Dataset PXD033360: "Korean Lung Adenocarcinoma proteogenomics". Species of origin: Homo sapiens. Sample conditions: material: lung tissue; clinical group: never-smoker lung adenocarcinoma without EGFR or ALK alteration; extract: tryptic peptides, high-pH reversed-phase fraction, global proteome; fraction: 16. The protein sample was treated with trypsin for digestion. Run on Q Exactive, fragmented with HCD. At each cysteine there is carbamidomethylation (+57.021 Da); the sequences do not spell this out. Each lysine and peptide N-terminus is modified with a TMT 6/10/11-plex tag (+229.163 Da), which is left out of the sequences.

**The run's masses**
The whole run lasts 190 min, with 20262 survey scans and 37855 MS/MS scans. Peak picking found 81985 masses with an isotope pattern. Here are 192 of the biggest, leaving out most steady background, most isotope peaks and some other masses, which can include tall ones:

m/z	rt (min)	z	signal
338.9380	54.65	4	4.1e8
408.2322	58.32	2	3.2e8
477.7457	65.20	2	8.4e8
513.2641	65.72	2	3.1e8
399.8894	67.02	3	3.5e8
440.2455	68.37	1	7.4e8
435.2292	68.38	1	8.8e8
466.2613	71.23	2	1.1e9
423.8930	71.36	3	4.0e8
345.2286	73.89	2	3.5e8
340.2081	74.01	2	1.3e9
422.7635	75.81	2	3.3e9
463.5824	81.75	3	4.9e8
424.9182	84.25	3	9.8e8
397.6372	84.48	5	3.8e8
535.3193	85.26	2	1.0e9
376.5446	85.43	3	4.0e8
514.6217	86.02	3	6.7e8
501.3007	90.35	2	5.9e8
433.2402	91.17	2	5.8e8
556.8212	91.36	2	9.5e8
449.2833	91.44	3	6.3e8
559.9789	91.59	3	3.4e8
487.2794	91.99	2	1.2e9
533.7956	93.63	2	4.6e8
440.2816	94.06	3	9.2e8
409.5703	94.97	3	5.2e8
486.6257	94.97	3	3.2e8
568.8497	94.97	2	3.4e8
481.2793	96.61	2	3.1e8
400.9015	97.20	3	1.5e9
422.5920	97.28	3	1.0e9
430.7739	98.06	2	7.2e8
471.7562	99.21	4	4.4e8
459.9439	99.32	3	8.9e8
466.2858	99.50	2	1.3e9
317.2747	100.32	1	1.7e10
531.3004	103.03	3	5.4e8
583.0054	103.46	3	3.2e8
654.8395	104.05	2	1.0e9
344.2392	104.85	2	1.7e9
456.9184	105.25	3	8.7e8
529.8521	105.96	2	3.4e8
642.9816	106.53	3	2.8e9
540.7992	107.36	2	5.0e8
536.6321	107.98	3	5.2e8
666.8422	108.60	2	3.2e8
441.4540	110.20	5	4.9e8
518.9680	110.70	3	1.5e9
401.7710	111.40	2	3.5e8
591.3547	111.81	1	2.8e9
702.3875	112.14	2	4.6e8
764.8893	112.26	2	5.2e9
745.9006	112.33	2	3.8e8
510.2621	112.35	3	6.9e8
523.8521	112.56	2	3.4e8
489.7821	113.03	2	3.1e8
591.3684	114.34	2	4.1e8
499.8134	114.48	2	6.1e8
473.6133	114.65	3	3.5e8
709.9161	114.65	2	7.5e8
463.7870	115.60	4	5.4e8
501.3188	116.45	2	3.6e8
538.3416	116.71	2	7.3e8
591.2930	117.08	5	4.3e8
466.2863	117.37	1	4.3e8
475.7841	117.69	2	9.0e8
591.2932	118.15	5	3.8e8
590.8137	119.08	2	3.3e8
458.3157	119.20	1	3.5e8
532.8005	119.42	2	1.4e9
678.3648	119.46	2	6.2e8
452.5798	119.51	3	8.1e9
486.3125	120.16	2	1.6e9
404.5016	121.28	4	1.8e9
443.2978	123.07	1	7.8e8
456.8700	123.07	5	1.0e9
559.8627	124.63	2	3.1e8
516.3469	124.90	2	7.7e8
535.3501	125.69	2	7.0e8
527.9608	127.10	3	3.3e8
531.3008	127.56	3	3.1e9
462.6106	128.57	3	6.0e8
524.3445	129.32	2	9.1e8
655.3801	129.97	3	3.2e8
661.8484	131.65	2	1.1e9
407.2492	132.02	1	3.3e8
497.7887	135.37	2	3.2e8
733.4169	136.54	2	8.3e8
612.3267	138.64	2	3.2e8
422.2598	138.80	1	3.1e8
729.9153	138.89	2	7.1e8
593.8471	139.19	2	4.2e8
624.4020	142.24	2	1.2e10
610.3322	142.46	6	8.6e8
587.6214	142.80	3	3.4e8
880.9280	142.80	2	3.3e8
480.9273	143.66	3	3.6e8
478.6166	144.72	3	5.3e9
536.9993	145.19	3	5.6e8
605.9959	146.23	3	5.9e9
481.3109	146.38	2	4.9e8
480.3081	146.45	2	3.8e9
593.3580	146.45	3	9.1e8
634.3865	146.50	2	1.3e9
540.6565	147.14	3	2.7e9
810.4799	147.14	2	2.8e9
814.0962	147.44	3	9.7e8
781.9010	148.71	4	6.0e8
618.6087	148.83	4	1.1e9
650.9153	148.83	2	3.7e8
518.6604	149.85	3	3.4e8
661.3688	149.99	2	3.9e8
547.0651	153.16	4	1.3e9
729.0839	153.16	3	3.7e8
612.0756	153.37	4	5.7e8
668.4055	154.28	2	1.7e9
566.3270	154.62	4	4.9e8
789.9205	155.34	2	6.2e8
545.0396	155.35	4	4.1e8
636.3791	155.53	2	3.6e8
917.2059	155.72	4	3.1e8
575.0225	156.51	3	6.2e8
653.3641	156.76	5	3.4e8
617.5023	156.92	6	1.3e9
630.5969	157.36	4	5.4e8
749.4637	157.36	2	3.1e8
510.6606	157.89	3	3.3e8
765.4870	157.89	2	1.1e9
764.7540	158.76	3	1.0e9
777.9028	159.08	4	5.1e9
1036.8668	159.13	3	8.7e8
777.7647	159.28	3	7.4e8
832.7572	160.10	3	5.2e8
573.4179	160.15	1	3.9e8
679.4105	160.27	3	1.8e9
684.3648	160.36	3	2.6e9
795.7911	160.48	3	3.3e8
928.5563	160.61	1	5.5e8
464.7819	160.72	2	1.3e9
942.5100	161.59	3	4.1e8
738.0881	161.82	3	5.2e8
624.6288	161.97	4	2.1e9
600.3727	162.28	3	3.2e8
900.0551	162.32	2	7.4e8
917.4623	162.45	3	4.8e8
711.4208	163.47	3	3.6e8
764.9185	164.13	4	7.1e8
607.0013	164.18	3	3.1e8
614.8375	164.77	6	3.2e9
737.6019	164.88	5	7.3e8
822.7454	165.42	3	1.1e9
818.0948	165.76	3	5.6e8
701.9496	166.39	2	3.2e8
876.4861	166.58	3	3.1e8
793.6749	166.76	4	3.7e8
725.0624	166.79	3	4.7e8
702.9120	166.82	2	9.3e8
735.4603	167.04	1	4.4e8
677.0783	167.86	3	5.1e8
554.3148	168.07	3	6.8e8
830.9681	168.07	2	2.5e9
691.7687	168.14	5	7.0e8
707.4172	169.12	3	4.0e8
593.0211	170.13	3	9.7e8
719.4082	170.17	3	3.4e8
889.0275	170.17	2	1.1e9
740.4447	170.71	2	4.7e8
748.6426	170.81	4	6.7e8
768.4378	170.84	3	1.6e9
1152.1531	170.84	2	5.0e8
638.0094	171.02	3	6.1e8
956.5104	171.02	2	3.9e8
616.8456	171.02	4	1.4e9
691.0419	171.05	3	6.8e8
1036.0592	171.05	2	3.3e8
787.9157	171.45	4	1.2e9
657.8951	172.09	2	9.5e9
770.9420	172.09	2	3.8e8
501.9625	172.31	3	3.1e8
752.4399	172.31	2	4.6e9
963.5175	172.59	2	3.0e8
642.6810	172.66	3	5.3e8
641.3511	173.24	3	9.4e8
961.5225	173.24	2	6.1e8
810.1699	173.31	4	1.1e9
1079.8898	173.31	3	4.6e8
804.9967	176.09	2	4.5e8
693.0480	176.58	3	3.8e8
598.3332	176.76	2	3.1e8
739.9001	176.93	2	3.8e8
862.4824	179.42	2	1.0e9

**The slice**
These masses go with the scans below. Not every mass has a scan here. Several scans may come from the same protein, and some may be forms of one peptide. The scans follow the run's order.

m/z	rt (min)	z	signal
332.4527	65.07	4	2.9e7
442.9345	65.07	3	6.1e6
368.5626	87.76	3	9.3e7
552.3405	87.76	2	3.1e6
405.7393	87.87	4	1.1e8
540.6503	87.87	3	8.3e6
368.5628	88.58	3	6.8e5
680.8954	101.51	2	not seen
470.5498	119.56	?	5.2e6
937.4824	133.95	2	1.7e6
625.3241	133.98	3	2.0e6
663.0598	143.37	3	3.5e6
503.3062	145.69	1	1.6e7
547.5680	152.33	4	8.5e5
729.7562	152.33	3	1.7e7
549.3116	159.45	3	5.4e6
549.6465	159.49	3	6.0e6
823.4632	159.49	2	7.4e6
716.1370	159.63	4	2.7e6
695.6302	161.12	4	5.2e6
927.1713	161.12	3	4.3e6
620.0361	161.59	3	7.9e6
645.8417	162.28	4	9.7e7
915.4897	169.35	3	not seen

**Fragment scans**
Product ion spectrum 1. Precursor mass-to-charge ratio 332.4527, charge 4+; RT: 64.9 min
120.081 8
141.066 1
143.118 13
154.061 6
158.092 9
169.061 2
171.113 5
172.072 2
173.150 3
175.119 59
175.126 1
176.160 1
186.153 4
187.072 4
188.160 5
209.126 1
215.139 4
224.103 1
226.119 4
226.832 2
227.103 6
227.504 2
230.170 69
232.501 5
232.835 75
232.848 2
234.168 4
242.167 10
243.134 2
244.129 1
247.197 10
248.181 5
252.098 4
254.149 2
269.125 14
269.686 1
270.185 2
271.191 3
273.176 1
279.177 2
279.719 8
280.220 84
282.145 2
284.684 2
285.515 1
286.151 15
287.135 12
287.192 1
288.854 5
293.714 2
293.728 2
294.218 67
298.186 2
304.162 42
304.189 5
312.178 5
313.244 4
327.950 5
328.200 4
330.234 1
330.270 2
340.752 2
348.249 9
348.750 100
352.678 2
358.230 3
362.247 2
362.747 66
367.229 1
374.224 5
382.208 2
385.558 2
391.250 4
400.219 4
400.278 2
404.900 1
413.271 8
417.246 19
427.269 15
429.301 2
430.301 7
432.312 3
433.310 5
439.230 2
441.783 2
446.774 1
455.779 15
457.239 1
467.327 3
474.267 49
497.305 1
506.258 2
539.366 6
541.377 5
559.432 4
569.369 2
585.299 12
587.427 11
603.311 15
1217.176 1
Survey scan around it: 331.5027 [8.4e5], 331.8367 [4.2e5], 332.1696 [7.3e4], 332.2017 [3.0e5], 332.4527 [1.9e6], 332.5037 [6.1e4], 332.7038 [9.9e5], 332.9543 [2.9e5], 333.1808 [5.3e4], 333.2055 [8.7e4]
Peak annotations:
* 175.12 = y1+
* 304.16 = y2+
* 417.25 = y3+
* 209.13 = y3++
* 474.27 = y4+
* 603.31 = y5+
* 587.43 = b1+
* 294.22 = b1++
* 362.75 = b2++
* 242.17 = b2+++
* 427.27 = b3++
* 455.78 = b4++
* 304.19 = b4+++
* 158.09 = y1-NH3+
* 286.15 = y2-H2O+
* 287.14 = y2-NH3+
* 400.22 = y3-NH3+
* 457.24 = y4-NH3+
* 585.30 = y5-H2O+
* 446.77 = b4-H2O++
* 559.43 = a1+
* 327.95 = precursor-H2O++++
* 328.20 = precursor-NH3++++
* 143.12 = int GL-CO
* 169.06 = int EG-H2O
* 171.11 = int GL
* 187.07 = int EG
* 215.14 = int LE-CO
* 243.13 = int LE
* 230.17 = tag ion
Proposed sequence: KHEGLER (prob. 99%)

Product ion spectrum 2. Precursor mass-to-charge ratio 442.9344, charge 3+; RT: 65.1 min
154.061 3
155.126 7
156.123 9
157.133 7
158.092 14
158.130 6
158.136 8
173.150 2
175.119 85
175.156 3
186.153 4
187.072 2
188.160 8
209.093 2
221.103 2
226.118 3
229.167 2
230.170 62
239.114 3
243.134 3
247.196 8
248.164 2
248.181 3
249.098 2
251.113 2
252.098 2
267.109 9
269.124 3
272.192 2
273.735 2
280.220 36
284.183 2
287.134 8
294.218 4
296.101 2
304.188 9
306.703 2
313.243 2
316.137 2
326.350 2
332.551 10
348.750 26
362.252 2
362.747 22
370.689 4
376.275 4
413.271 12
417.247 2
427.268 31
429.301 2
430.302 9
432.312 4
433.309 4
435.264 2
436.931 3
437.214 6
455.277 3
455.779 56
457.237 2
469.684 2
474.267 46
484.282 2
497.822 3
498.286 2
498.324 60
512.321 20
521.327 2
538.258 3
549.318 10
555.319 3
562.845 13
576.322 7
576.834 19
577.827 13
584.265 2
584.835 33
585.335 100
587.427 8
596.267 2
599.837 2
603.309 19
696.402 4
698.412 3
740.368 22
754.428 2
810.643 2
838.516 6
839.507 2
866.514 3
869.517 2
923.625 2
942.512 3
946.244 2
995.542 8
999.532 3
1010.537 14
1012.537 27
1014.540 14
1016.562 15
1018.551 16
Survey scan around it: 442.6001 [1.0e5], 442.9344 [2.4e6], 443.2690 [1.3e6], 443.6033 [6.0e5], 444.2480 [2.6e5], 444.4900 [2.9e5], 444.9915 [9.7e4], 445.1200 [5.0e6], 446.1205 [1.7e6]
Same neutral mass as scan 1, at another charge and at about the same time. Recurring here: scan 1's b1++, b2++, b3++, b4++, y1+, y3+, y4+ and y5+.
Peak annotations:
* 175.12 = y1+
* 417.25 = y3+
* 474.27 = y4+
* 603.31 = y5+
* 740.37 = y6+
* 370.69 = y6++
* 587.43 = b1+
* 294.22 = b1++
* 362.75 = b2++
* 427.27 = b3++
* 455.78 = b4++
* 512.32 = b5++
* 158.09 = y1-NH3+
* 287.13 = y2-NH3+
* 457.24 = y4-NH3+
* 436.93 = precursor-H2O+++
* 437.21 = int HEGL
* 230.17 = tag ion
Proposed sequence: KHEGLER (prob. 99%)

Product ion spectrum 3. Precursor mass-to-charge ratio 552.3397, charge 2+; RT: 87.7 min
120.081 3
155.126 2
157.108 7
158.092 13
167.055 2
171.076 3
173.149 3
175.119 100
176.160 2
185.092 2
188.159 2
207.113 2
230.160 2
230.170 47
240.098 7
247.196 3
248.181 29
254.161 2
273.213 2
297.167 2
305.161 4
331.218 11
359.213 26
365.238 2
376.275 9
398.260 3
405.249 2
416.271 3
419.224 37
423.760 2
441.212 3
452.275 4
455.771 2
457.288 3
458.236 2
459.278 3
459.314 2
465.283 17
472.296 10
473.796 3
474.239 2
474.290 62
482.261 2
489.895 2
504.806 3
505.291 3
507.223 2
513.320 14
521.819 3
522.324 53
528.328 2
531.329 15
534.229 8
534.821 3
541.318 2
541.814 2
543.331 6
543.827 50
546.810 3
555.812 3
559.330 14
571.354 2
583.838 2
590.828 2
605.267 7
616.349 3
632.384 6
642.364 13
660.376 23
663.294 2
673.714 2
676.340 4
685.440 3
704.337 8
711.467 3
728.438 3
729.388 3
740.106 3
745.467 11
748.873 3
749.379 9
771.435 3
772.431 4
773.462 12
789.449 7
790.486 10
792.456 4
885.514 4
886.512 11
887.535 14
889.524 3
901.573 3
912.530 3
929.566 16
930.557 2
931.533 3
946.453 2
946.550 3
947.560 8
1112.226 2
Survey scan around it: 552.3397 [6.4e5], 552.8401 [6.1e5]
Peak annotations:
* 175.12 = y1+
* 331.22 = y2+
* 632.38 = y5+
* 745.47 = y6+
* 359.21 = b1+
* 472.30 = b2+
* 559.33 = b3+
* 660.38 = b4+
* 773.46 = b5+
* 929.57 = b6+
* 465.28 = b6++
* 157.11 = y1-H2O+
* 158.09 = y1-NH3+
* 528.33 = y4-NH3+
* 728.44 = y6-NH3+
* 541.32 = b3-H2O+
* 642.36 = b4-H2O+
* 912.53 = b6-NH3+
* 531.33 = a3+
* 901.57 = a6+
* 543.33 = precursor-H2O++
* 543.83 = precursor-NH3++
* 230.17 = tag ion
Proposed sequence: ELSTLRR (prob. 95%)

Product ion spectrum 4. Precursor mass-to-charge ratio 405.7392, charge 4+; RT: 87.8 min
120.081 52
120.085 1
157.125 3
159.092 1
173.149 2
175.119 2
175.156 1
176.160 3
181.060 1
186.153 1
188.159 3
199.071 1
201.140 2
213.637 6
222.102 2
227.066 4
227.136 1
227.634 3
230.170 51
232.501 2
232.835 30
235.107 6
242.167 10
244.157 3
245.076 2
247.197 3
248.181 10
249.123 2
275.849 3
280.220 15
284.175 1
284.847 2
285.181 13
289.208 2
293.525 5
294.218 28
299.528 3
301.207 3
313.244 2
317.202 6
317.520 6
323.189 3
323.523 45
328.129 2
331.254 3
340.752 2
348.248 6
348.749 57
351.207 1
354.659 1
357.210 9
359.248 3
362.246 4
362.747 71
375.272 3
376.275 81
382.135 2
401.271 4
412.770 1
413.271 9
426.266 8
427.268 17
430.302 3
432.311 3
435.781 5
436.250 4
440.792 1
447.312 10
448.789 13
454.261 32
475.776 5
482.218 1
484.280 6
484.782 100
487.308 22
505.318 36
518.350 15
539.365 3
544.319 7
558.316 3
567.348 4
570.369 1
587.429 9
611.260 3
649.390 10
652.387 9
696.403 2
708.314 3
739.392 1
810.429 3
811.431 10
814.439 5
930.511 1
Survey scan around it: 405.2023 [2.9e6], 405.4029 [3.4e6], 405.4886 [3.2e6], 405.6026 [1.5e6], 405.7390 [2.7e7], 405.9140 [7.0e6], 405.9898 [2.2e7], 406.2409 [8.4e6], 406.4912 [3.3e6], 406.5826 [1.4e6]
Peak annotations:
* 376.28 = y1+
* 505.32 = y2+
* 652.39 = y3+
* 587.43 = b1+
* 294.22 = b1++
* 362.75 = b2++
* 242.17 = b2+++
* 427.27 = b3++
* 285.18 = b3+++
* 484.78 = b4++
* 323.52 = b4+++
* 558.32 = b5++
* 359.25 = y1-NH3+
* 487.31 = y2-H2O+
* 244.16 = y2-H2O++
* 475.78 = b4-H2O++
* 227.07 = int ED-H2O
* 245.08 = int ED
* 382.14 = int HED
* 120.08 = immonium F
* 230.17 = tag ion
Proposed sequence: KHEDFEK (prob. 99%)

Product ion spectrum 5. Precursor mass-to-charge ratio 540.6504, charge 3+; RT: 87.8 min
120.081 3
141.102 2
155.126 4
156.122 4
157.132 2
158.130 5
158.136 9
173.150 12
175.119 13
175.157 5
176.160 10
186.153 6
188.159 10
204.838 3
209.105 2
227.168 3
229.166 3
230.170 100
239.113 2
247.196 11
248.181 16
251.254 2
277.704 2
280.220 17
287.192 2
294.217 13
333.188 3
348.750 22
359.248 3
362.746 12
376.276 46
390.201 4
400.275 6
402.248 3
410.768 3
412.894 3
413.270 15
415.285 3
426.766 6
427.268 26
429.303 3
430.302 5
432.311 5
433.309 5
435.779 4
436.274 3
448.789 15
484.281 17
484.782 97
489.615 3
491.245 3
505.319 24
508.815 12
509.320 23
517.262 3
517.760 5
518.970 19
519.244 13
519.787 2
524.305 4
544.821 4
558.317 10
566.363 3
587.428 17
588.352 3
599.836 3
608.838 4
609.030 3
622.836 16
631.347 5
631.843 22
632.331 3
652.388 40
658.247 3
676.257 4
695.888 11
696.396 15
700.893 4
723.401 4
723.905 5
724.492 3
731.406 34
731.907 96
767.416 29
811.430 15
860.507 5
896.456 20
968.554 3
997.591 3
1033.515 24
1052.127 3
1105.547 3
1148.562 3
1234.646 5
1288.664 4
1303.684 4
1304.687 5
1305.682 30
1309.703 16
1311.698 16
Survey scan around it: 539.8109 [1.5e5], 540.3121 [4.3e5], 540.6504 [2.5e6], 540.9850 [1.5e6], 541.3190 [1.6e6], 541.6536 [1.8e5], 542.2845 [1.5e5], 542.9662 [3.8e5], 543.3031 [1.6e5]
Same neutral mass as scan 4, at another charge and at about the same time. Recurring here: scan 4's b1++, b2++, b3++, b4++, b5++, y1+, y2+ and y3+.
Peak annotations:
* 376.28 = y1+
* 505.32 = y2+
* 652.39 = y3+
* 767.42 = y4+
* 896.46 = y5+
* 1033.52 = y6+
* 517.26 = y6++
* 587.43 = b1+
* 294.22 = b1++
* 724.49 = b2+
* 362.75 = b2++
* 427.27 = b3++
* 968.55 = b4+
* 484.78 = b4++
* 558.32 = b5++
* 622.84 = b6++
* 359.25 = y1-NH3+
* 120.08 = immonium F
* 230.17 = tag ion
Proposed sequence: KHEDFEK (prob. 99%)

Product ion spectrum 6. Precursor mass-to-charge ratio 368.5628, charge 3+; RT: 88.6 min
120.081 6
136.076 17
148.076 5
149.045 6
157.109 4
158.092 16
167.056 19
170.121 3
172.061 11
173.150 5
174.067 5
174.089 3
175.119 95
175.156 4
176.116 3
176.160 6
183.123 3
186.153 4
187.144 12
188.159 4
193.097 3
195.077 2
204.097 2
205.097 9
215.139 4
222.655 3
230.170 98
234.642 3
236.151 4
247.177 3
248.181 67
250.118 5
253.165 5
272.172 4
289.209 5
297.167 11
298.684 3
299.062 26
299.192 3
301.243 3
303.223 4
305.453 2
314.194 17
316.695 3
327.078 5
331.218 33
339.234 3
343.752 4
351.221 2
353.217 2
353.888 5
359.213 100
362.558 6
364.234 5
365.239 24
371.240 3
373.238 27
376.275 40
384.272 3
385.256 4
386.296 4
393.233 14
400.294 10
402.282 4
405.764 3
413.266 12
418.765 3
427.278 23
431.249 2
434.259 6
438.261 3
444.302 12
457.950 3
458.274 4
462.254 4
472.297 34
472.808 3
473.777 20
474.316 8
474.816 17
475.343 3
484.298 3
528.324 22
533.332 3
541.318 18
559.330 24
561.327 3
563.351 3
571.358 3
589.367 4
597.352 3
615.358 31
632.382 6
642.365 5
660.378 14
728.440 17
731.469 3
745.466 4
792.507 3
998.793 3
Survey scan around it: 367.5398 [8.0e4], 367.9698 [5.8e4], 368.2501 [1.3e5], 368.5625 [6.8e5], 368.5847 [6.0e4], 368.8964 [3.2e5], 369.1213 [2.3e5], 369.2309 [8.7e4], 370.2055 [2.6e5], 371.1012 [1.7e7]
Same neutral mass as scan 3, in a different charge state. Recurring here: scan 3's b1+, b2+, b3+, b4+, y1+, y2+, y5+ and y6+.
Peak annotations:
* 175.12 = y1+
* 331.22 = y2+
* 444.30 = y3+
* 222.66 = y3++
* 632.38 = y5+
* 316.70 = y5++
* 745.47 = y6+
* 373.24 = y6++
* 359.21 = b1+
* 472.30 = b2+
* 559.33 = b3+
* 660.38 = b4+
* 157.11 = y1-H2O+
* 158.09 = y1-NH3+
* 314.19 = y2-NH3+
* 427.28 = y3-NH3+
* 528.32 = y4-NH3+
* 615.36 = y5-NH3+
* 728.44 = y6-NH3+
* 364.23 = y6-H2O++
* 541.32 = b3-H2O+
* 642.37 = b4-H2O+
* 362.56 = precursor-H2O+++
* 187.14 = int TL-CO
* 215.14 = int TL
* 371.24 = int TLR
* 458.27 = int STLR
* 230.17 = tag ion
Proposed sequence: ELSTLRR (prob. 99%)

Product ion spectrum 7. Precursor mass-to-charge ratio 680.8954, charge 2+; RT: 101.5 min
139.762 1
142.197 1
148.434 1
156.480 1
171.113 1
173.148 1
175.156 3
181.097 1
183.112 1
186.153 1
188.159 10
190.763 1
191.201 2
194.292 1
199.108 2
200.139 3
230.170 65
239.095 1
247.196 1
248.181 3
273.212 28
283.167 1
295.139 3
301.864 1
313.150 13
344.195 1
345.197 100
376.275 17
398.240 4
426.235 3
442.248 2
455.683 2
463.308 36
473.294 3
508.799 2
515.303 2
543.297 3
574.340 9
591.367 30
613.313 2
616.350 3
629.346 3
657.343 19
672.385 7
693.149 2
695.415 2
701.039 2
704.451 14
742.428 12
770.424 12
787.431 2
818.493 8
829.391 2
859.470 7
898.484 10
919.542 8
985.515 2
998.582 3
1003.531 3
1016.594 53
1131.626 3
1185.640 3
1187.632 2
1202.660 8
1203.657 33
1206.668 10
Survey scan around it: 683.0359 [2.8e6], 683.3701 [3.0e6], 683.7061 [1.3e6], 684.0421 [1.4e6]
Peak annotations:
* 376.28 = y1+
* 463.31 = y2+
* 591.37 = y3+
* 704.45 = y4+
* 818.49 = y5+
* 919.54 = y6+
* 1016.59 = y7+
* 508.80 = y7++
* 345.20 = b1+
* 442.25 = b2+
* 543.30 = b3+
* 657.34 = b4+
* 770.42 = b5+
* 898.48 = b6+
* 985.52 = b7+
* 574.34 = y3-NH3+
* 998.58 = y7-H2O+
* 515.30 = a3+
* 629.35 = a4+
* 742.43 = a5+
* 672.39 = precursor-NH3++
* 171.11 = int PT-CO
* 181.10 = int PT-H2O
* 199.11 = int PT
* 295.14 = int PTN-H2O
* 313.15 = int PTN
* 426.24 = int PTNI
* 230.17 = tag ion
Proposed sequence: DPTNIQSK (prob. 99%)

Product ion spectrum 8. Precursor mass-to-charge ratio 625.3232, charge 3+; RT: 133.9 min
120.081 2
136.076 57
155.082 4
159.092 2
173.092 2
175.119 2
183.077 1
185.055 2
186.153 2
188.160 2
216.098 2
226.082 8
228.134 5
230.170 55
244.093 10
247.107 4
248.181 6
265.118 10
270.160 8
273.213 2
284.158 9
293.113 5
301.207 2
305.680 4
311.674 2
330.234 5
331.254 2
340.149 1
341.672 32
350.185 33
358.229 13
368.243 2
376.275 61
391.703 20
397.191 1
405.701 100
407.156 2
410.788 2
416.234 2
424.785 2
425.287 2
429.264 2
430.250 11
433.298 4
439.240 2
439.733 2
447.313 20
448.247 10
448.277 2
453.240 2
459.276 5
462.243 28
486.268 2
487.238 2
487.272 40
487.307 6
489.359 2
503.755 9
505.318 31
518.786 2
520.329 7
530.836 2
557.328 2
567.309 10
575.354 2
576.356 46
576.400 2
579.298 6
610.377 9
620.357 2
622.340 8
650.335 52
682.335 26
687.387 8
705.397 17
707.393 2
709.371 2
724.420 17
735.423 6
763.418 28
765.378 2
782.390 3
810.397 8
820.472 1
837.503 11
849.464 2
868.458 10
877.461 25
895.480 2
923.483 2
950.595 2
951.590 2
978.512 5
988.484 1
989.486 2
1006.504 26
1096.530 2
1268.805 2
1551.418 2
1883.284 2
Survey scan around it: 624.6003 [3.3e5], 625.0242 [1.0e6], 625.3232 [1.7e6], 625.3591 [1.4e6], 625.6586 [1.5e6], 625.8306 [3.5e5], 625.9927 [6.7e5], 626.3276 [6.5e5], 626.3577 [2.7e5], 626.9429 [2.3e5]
Peak annotations:
* 376.28 = y1+
* 505.32 = y2+
* 576.36 = y3+
* 705.40 = y4+
* 868.46 = y5+
* 358.23 = b1+
* 487.27 = b2+
* 650.34 = b3+
* 763.42 = b4+
* 877.46 = b5+
* 1006.50 = b6+
* 487.31 = y2-H2O+
* 687.39 = y4-H2O+
* 988.48 = b6-H2O+
* 989.49 = b6-NH3+
* 330.23 = a1+
* 459.28 = a2+
* 622.34 = a3+
* 735.42 = a4+
* 849.46 = a5+
* 978.51 = a6+
* 216.10 = int NE-CO
* 226.08 = int NE-H2O
* 228.13 = int LN
* 244.09 = int NE
* 265.12 = int EY-CO
* 293.11 = int EY
* 407.16 = int NEY
* 136.08 = immonium Y
* 230.17 = tag ion
Proposed sequence: QEYLNEYEAEK (prob. 99%)
Likely interfering peptide: AEHDQLLLNYAK, 3+, precursor 625.03. Ions: b2+ 430.25, y2+ 447.31, b3+ 567.31, y3+ 610.38, b4+ 682.34, y4+ 724.42, b5+ 810.40, y5+ 837.50, b6+ 923.48

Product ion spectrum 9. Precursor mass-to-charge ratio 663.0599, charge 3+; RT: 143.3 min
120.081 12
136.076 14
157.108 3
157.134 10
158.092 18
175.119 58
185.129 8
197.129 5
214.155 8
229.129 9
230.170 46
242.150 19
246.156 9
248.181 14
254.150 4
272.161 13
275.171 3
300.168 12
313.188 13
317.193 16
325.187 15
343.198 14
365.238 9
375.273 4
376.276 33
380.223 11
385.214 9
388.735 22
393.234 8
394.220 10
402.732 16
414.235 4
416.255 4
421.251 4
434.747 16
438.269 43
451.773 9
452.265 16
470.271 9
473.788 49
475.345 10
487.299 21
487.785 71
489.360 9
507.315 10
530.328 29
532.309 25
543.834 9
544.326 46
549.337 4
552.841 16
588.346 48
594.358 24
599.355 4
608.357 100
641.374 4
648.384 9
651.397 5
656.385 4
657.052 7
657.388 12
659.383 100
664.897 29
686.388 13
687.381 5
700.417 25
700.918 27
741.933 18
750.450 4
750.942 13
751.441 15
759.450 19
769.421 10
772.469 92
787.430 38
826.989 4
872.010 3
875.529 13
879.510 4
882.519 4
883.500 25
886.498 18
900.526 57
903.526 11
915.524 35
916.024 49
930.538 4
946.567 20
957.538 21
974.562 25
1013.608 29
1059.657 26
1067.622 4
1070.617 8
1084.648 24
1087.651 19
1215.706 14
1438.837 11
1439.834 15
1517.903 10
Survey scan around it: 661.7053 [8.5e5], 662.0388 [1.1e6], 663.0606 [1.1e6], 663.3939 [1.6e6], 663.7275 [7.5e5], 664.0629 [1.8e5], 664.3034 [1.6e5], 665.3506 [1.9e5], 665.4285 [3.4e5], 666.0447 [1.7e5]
Peak annotations:
* 376.28 = y1+
* 903.53 = y6+
* 452.27 = y6++
* 974.56 = y7+
* 487.79 = y7++
* 1087.65 = y8+
* 544.33 = y8++
* 664.90 = y10++
* 659.38 = b3+
* 787.43 = b4+
* 394.22 = b4++
* 900.53 = b5+
* 1013.61 = b6+
* 507.32 = b6++
* 1084.65 = b7+
* 886.50 = y6-NH3+
* 957.54 = y7-NH3+
* 1070.62 = y8-NH3+
* 656.39 = y10-NH3++
* 641.37 = b3-H2O+
* 769.42 = b4-H2O+
* 385.21 = b4-H2O++
* 882.52 = b5-H2O+
* 883.50 = b5-NH3+
* 1067.62 = b7-NH3+
* 759.45 = a4+
* 657.05 = precursor-H2O+++
* 657.39 = precursor-NH3+++
* 230.17 = tag ion
Proposed sequence: RWSQLLANS(fo)AARK (prob. 85%)

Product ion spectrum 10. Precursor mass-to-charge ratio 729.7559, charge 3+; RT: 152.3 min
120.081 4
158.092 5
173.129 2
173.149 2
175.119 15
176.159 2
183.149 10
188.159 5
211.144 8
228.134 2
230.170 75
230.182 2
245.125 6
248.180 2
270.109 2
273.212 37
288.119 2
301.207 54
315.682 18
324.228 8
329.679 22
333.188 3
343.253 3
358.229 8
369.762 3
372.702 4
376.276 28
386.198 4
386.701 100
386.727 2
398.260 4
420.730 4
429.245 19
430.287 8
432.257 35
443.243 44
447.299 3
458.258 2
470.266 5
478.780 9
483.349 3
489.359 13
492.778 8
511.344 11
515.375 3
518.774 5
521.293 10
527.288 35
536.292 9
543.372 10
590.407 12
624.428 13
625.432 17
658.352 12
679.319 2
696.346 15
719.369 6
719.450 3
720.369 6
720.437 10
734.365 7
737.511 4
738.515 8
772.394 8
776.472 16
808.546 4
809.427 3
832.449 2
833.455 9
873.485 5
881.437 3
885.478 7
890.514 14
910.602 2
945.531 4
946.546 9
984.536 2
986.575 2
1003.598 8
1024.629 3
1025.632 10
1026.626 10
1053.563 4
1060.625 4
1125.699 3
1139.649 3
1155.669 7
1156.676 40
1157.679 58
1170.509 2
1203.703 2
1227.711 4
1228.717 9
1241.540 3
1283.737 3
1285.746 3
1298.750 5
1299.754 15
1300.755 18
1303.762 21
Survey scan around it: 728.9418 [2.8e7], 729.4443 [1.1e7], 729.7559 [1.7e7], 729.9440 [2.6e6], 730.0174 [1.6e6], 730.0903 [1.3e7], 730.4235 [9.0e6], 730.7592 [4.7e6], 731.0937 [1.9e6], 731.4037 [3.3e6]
Peak annotations:
* 376.28 = y1+
* 489.36 = y2+
* 590.41 = y3+
* 719.45 = y4+
* 776.47 = y5+
* 890.51 = y6+
* 1003.60 = y7+
* 358.23 = b1+
* 521.29 = b2+
* 658.35 = b3+
* 329.68 = b3++
* 772.39 = b4+
* 386.70 = b4++
* 885.48 = b5+
* 443.24 = b5++
* 492.78 = b6++
* 536.29 = b7++
* 873.49 = y6-NH3+
* 986.58 = y7-NH3+
* 1285.75 = y10-NH3+
* 1053.56 = b7-H2O+
* 527.29 = b7-H2O++
* 270.11 = int GET-H2O
* 288.12 = int GET
* 230.17 = tag ion
Proposed sequence: QYHNLVSIINGETLK (prob. 99%)
Likely interfering peptide: APILIATDVASR, 2+, precursor 728.44. Ions: y1+ 175.12, y3+ 333.19, b2+ 398.26, y4+ 432.26, b3+ 511.34, b4+ 624.43, y7+ 719.37, b5+ 737.51, b6+ 808.55, y8+ 832.45, y9+ 945.53, b8+ 1024.63, y11+ 1155.67

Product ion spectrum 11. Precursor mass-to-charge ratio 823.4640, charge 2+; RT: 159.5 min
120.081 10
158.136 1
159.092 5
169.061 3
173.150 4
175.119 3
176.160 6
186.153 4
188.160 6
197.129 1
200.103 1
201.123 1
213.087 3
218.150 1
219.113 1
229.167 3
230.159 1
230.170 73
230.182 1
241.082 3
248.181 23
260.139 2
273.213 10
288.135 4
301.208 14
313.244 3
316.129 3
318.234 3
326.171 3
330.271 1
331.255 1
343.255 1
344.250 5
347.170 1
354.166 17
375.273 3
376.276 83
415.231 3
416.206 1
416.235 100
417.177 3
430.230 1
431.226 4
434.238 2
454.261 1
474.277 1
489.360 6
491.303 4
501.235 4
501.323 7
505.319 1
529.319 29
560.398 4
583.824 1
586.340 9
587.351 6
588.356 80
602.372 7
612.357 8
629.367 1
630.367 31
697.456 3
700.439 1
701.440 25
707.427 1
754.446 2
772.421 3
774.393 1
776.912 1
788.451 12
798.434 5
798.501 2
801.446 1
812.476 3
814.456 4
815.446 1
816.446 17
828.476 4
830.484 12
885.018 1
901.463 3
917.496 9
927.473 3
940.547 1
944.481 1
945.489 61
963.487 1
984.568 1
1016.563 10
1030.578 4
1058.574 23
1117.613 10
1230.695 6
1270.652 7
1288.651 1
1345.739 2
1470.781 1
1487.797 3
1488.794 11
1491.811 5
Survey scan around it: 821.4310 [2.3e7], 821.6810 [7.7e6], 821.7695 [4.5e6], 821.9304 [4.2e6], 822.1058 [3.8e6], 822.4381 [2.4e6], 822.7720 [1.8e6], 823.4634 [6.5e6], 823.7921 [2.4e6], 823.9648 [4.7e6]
Peak annotations:
* 376.28 = y1+
* 491.30 = y2+
* 588.36 = y3+
* 701.44 = y4+
* 830.48 = y5+
* 1016.56 = y6+
* 1117.61 = y7+
* 1230.70 = y8+
* 301.21 = b1+
* 416.24 = b2+
* 529.32 = b3+
* 630.37 = b4+
* 816.45 = b5+
* 945.49 = b6+
* 1058.57 = b7+
* 1270.65 = b9+
* 474.28 = y2-NH3+
* 812.48 = y5-H2O+
* 612.36 = b4-H2O+
* 798.43 = b5-H2O+
* 927.47 = b6-H2O+
* 273.21 = a1+
* 501.32 = a3+
* 602.37 = a4+
* 788.45 = a5+
* 917.50 = a6+
* 1030.58 = a7+
* 814.46 = precursor-H2O++
* 213.09 = int PD
* 260.14 = int TW-CO
* 288.14 = int TW
* 316.13 = int WE
* 326.17 = int LPD
* 417.18 = int TWE
* 159.09 = immonium W
* 230.17 = tag ion
Proposed sequence: ADITWELPDK (prob. 99%)

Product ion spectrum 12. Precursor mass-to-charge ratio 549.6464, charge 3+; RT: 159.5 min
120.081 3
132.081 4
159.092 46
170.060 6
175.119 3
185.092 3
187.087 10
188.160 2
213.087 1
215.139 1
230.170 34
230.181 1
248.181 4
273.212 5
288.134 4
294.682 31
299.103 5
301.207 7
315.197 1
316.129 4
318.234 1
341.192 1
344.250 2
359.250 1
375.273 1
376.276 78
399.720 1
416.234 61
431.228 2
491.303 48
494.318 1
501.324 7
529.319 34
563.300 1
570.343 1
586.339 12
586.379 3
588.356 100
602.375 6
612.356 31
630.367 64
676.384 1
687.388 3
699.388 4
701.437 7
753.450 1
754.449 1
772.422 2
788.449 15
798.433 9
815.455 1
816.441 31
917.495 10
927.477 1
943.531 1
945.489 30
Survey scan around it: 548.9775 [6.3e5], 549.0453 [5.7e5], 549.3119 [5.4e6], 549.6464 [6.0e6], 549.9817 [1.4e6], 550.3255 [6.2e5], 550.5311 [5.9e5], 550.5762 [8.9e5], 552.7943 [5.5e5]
Peak annotations:
* 376.28 = y1+
* 491.30 = y2+
* 588.36 = y3+
* 294.68 = y3++
* 701.44 = y4+
* 301.21 = b1+
* 416.23 = b2+
* 529.32 = b3+
* 630.37 = b4+
* 816.44 = b5+
* 945.49 = b6+
* 359.25 = y1-NH3+
* 570.34 = y3-H2O+
* 612.36 = b4-H2O+
* 798.43 = b5-H2O+
* 927.48 = b6-H2O+
* 273.21 = a1+
* 501.32 = a3+
* 602.38 = a4+
* 788.45 = a5+
* 917.50 = a6+
* 185.09 = int PD-CO
* 213.09 = int PD
* 215.14 = int IT
* 288.13 = int TW
* 316.13 = int WE
* 159.09 = immonium W
* 230.17 = tag ion
Proposed sequence: ADITWELPDK with an M+1 precursor (prob. 99%)

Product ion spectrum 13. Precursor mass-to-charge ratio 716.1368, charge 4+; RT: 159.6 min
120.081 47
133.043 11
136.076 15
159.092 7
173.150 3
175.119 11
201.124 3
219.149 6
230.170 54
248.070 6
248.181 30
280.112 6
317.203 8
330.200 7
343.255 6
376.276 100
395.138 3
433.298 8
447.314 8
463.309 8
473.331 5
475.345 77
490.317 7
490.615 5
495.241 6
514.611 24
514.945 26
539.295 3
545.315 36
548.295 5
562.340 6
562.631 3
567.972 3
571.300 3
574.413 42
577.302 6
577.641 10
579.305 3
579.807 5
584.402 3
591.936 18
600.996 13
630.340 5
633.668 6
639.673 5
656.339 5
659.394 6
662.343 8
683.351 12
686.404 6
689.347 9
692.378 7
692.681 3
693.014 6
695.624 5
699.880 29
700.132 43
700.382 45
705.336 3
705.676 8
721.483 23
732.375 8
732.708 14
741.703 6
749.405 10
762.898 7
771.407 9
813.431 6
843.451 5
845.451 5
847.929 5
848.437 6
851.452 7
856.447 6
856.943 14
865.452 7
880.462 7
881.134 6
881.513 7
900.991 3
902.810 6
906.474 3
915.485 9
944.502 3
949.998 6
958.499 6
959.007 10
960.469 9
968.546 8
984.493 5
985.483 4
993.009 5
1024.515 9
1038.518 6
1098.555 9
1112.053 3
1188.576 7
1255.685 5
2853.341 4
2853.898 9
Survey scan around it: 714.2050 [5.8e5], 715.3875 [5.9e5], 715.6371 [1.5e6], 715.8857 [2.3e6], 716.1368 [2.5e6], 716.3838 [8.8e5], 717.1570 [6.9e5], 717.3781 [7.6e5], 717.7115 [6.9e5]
Peak annotations:
* 376.28 = y1+
* 475.35 = y2+
* 574.41 = y3+
* 721.48 = y4+
* 881.51 = y5+
* 968.55 = y6+
* 1255.69 = y9+
* 579.81 = y18++++
* 317.20 = b1+
* 545.32 = b3+
* 692.38 = b4+
* 749.41 = b5+
* 699.88 = precursor-CH4SO++++
* 395.14 = int SCF
* 120.08 = immonium F
* 133.04 = immonium C(cam)
* 230.17 = tag ion
* 700.13 = precursor-CH4SO++++ isotope
* 700.38 = precursor-CH4SO++++ 2nd isotope
Proposed sequence: SLDFGIM(ox)PDRLDTSVSCFVVK with an M+1 precursor (prob. 80%); SLDFGIMP(ox)DRLDTSVSCFVVK with an M+1 precursor (prob. 10%)
The site of the modification is ambiguous.

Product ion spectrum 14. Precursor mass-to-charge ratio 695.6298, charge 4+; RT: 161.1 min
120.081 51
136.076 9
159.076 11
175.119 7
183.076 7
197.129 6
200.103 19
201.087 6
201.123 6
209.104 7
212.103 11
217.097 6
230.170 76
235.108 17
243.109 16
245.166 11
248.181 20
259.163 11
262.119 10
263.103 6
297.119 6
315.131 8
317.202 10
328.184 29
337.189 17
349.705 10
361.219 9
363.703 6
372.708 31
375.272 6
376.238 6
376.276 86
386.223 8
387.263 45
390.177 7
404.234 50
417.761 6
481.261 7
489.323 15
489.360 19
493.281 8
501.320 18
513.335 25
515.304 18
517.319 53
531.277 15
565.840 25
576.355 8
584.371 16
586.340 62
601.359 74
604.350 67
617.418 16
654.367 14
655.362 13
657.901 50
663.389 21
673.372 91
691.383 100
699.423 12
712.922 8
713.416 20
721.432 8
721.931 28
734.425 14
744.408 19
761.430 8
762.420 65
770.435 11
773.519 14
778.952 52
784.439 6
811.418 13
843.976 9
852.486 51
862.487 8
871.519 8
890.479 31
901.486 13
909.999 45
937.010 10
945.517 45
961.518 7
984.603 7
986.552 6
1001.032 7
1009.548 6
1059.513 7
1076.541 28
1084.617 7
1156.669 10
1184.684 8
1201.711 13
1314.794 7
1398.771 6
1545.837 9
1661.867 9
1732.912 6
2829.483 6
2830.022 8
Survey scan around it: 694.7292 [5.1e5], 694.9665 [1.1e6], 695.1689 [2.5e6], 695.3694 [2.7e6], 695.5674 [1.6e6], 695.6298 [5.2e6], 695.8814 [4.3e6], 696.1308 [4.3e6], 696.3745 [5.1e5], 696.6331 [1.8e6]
Peak annotations:
* 376.28 = y1+
* 489.36 = y2+
* 617.42 = y3+
* 773.52 = y4+
* 387.26 = y4++
* 501.32 = y6++
* 565.84 = y7++
* 1201.71 = y8+
* 601.36 = y8++
* 1314.79 = y9+
* 657.90 = y9++
* 721.93 = y10++
* 778.95 = y11++
* 852.49 = y12++
* 910.00 = y13++
* 945.52 = y14++
* 1009.55 = y15++
* 673.37 = y15+++
* 317.20 = b1+
* 404.23 = b2+
* 517.32 = b3+
* 604.35 = b4+
* 691.38 = b5+
* 762.42 = b6+
* 890.48 = b7+
* 961.52 = b8+
* 1076.54 = b9+
* 871.52 = y5-NH3+
* 984.60 = y6-NH3+
* 1184.68 = y8-NH3+
* 712.92 = y10-H2O++
* 713.42 = y10-NH3++
* 770.44 = y11-NH3++
* 843.98 = y12-NH3++
* 901.49 = y13-NH3++
* 937.01 = y14-NH3++
* 1001.03 = y15-NH3++
* 386.22 = b2-H2O+
* 586.34 = b4-H2O+
* 744.41 = b6-H2O+
* 1059.51 = b9-NH3+
* 376.24 = a2+
* 489.32 = a3+
* 576.36 = a4+
* 663.39 = a5+
* 734.43 = a6+
* 862.49 = a7+
* 159.08 = int SA
* 183.08 = int AE-H2O
* 200.10 = int AQ
* 201.09 = int AE
* 201.12 = int SL
* 235.11 = int DF-CO
* 243.11 = int NQ
* 262.12 = int FN
* 263.10 = int DF
* 315.13 = int QAD
* 390.18 = int FNQ
* 120.08 = immonium F
* 230.17 = tag ion
Proposed sequence: SSLSSAQADFNQLAELDRQIK (prob. 99%)

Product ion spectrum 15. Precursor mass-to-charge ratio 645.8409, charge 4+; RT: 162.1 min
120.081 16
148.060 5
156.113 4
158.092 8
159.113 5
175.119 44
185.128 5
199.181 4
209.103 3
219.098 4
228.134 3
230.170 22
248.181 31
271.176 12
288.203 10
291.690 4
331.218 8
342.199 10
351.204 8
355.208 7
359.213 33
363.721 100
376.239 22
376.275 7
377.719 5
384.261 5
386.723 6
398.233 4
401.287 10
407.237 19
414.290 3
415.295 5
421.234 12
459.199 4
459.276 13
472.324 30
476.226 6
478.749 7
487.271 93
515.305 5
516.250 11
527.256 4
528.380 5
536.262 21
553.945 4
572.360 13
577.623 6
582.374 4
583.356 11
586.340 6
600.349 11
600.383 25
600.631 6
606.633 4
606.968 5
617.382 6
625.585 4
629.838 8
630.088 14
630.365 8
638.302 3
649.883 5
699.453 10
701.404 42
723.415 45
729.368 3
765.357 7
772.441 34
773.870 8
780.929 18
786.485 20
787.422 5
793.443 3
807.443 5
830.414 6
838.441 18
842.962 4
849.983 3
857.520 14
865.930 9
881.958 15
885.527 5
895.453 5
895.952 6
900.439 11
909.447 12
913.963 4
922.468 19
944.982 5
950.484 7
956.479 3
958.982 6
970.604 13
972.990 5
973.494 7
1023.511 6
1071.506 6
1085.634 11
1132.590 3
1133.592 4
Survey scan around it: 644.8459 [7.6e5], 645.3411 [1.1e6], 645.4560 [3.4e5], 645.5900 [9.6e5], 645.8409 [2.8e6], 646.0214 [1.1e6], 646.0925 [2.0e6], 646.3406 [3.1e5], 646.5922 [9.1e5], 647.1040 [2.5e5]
Peak annotations:
* 175.12 = y1+
* 288.20 = y2+
* 401.29 = y3+
* 472.32 = y4+
* 600.38 = y5+
* 699.45 = y6+
* 786.49 = y7+
* 857.52 = y8+
* 970.60 = y9+
* 1085.63 = y10+
* 649.88 = y12++
* 723.42 = y13++
* 780.93 = y14++
* 838.44 = y15++
* 881.96 = y16++
* 359.21 = b1+
* 487.27 = b2+
* 600.35 = b3+
* 158.09 = y1-NH3+
* 271.18 = y2-NH3+
* 384.26 = y3-NH3+
* 583.36 = y5-NH3+
* 331.22 = a1+
* 459.28 = a2+
* 572.36 = a3+
* 629.84 = precursor-CH4SO++++
* 185.13 = int LA
* 228.13 = int VQ
* 476.23 = int DFGR
* 120.08 = immonium F
* 230.17 = tag ion
* 630.09 = precursor-CH4SO++++ isotope
Proposed sequence: EQLM(ox)ASDDFGRDLASVQALLR (prob. 90%)

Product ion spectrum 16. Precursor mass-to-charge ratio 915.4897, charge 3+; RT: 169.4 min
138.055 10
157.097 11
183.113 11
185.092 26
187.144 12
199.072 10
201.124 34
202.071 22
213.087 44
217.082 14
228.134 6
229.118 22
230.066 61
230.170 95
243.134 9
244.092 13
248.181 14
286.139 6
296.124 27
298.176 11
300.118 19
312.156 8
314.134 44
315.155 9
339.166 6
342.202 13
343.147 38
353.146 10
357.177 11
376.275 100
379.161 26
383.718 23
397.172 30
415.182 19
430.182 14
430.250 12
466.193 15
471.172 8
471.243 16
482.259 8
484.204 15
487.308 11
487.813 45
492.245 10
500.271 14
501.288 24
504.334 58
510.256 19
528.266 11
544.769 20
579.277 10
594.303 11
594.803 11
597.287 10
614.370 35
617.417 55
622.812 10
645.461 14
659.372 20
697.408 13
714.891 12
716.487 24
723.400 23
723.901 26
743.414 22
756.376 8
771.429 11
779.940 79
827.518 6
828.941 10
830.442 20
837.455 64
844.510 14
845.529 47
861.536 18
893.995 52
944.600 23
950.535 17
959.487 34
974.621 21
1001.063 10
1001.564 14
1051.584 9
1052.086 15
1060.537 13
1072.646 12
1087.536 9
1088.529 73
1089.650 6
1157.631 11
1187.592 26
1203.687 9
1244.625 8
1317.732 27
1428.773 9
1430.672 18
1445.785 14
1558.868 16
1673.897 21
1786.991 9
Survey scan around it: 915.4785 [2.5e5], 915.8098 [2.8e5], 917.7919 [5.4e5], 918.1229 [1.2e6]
Peak annotations:
* 376.28 = y1+
* 504.33 = y2+
* 617.42 = y3+
* 716.49 = y4+
* 845.53 = y5+
* 944.60 = y6+
* 1072.65 = y7+
* 430.25 = b2+
* 501.29 = b3+
* 614.37 = b4+
* 830.44 = b6+
* 959.49 = b7+
* 1088.53 = b8+
* 1187.59 = b9+
* 1244.63 = b10+
* 1430.67 = b12+
* 487.31 = y2-NH3+
* 827.52 = y5-H2O+
* 697.41 = b5-H2O+
* 1060.54 = a8+
* 228.13 = int VGA
* 244.09 = int GAD
* 286.14 = int EVG
* 339.17 = int EQV-H2O
* 342.20 = int EVL
* 357.18 = int EQV
* 415.18 = int EEVG
* 230.17 = tag ion
Proposed sequence: EAALTS(fo)EEVGADLEQVEVLQK (prob. 50%); EAALT(fo)SEEVGADLEQVEVLQK (prob. 40%)
The site of the modification is ambiguous.

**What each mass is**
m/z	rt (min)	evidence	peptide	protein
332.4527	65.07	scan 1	KHEGLER	SPTAN1
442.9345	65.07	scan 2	KHEGLER	SPTAN1
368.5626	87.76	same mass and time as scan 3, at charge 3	ELSTLRR	SPTAN1
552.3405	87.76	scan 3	ELSTLRR	SPTAN1
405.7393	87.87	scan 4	KHEDFEK	SPTAN1
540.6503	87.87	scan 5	KHEDFEK	SPTAN1
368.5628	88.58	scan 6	ELSTLRR	SPTAN1
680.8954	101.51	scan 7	DPTNIQSK	SPTAN1
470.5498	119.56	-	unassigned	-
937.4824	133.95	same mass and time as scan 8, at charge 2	QEYLNEYEAEK	SMARCE1
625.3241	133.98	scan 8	QEYLNEYEAEK	SMARCE1
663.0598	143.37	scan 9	RWSQLLANS(fo)AARK	SPTAN1
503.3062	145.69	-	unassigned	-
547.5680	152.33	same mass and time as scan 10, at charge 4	QYHNLVSIINGETLK	MXRA5
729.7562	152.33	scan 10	QYHNLVSIINGETLK	MXRA5
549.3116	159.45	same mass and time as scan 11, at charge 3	ADITWELPDK	MXRA5
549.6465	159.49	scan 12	ADITWELPDK with an M+1 precursor	MXRA5
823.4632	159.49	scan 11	ADITWELPDK	MXRA5
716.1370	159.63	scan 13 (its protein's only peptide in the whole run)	SLDFGIM(ox)PDRLDTSVSCFVVK with an M+1 precursor (site uncertain)	UVRAG (rests on one peptide)
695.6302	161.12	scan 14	SSLSSAQADFNQLAELDRQIK	SPTAN1
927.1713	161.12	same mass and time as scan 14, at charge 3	SSLSSAQADFNQLAELDRQIK	SPTAN1
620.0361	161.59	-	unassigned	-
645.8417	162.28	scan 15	EQLM(ox)ASDDFGRDLASVQALLR	SPTAN1
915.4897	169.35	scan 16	EAALTS(fo)EEVGADLEQVEVLQK (site uncertain)	SPTAN1

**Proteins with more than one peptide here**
- Scans 1, 2, 3, 4, 5, 6, 7, 9, 14, 15 and 16: 8 peptides of Spectrin alpha chain, non-erythrocytic 1 (SPTAN1, Q13813). These scans cover residues 31-37, 275-302, 508-514, 1111-1131, 1581-1588, 2064-2076 and 2138-2158 of its 2472 residues.
- Scans 10, 11 and 12: 2 peptides of Matrix-remodeling-associated protein 5 (MXRA5, Q9NR99). These scans cover residues 2642-2656 and 2763-2772 of its 2828 residues.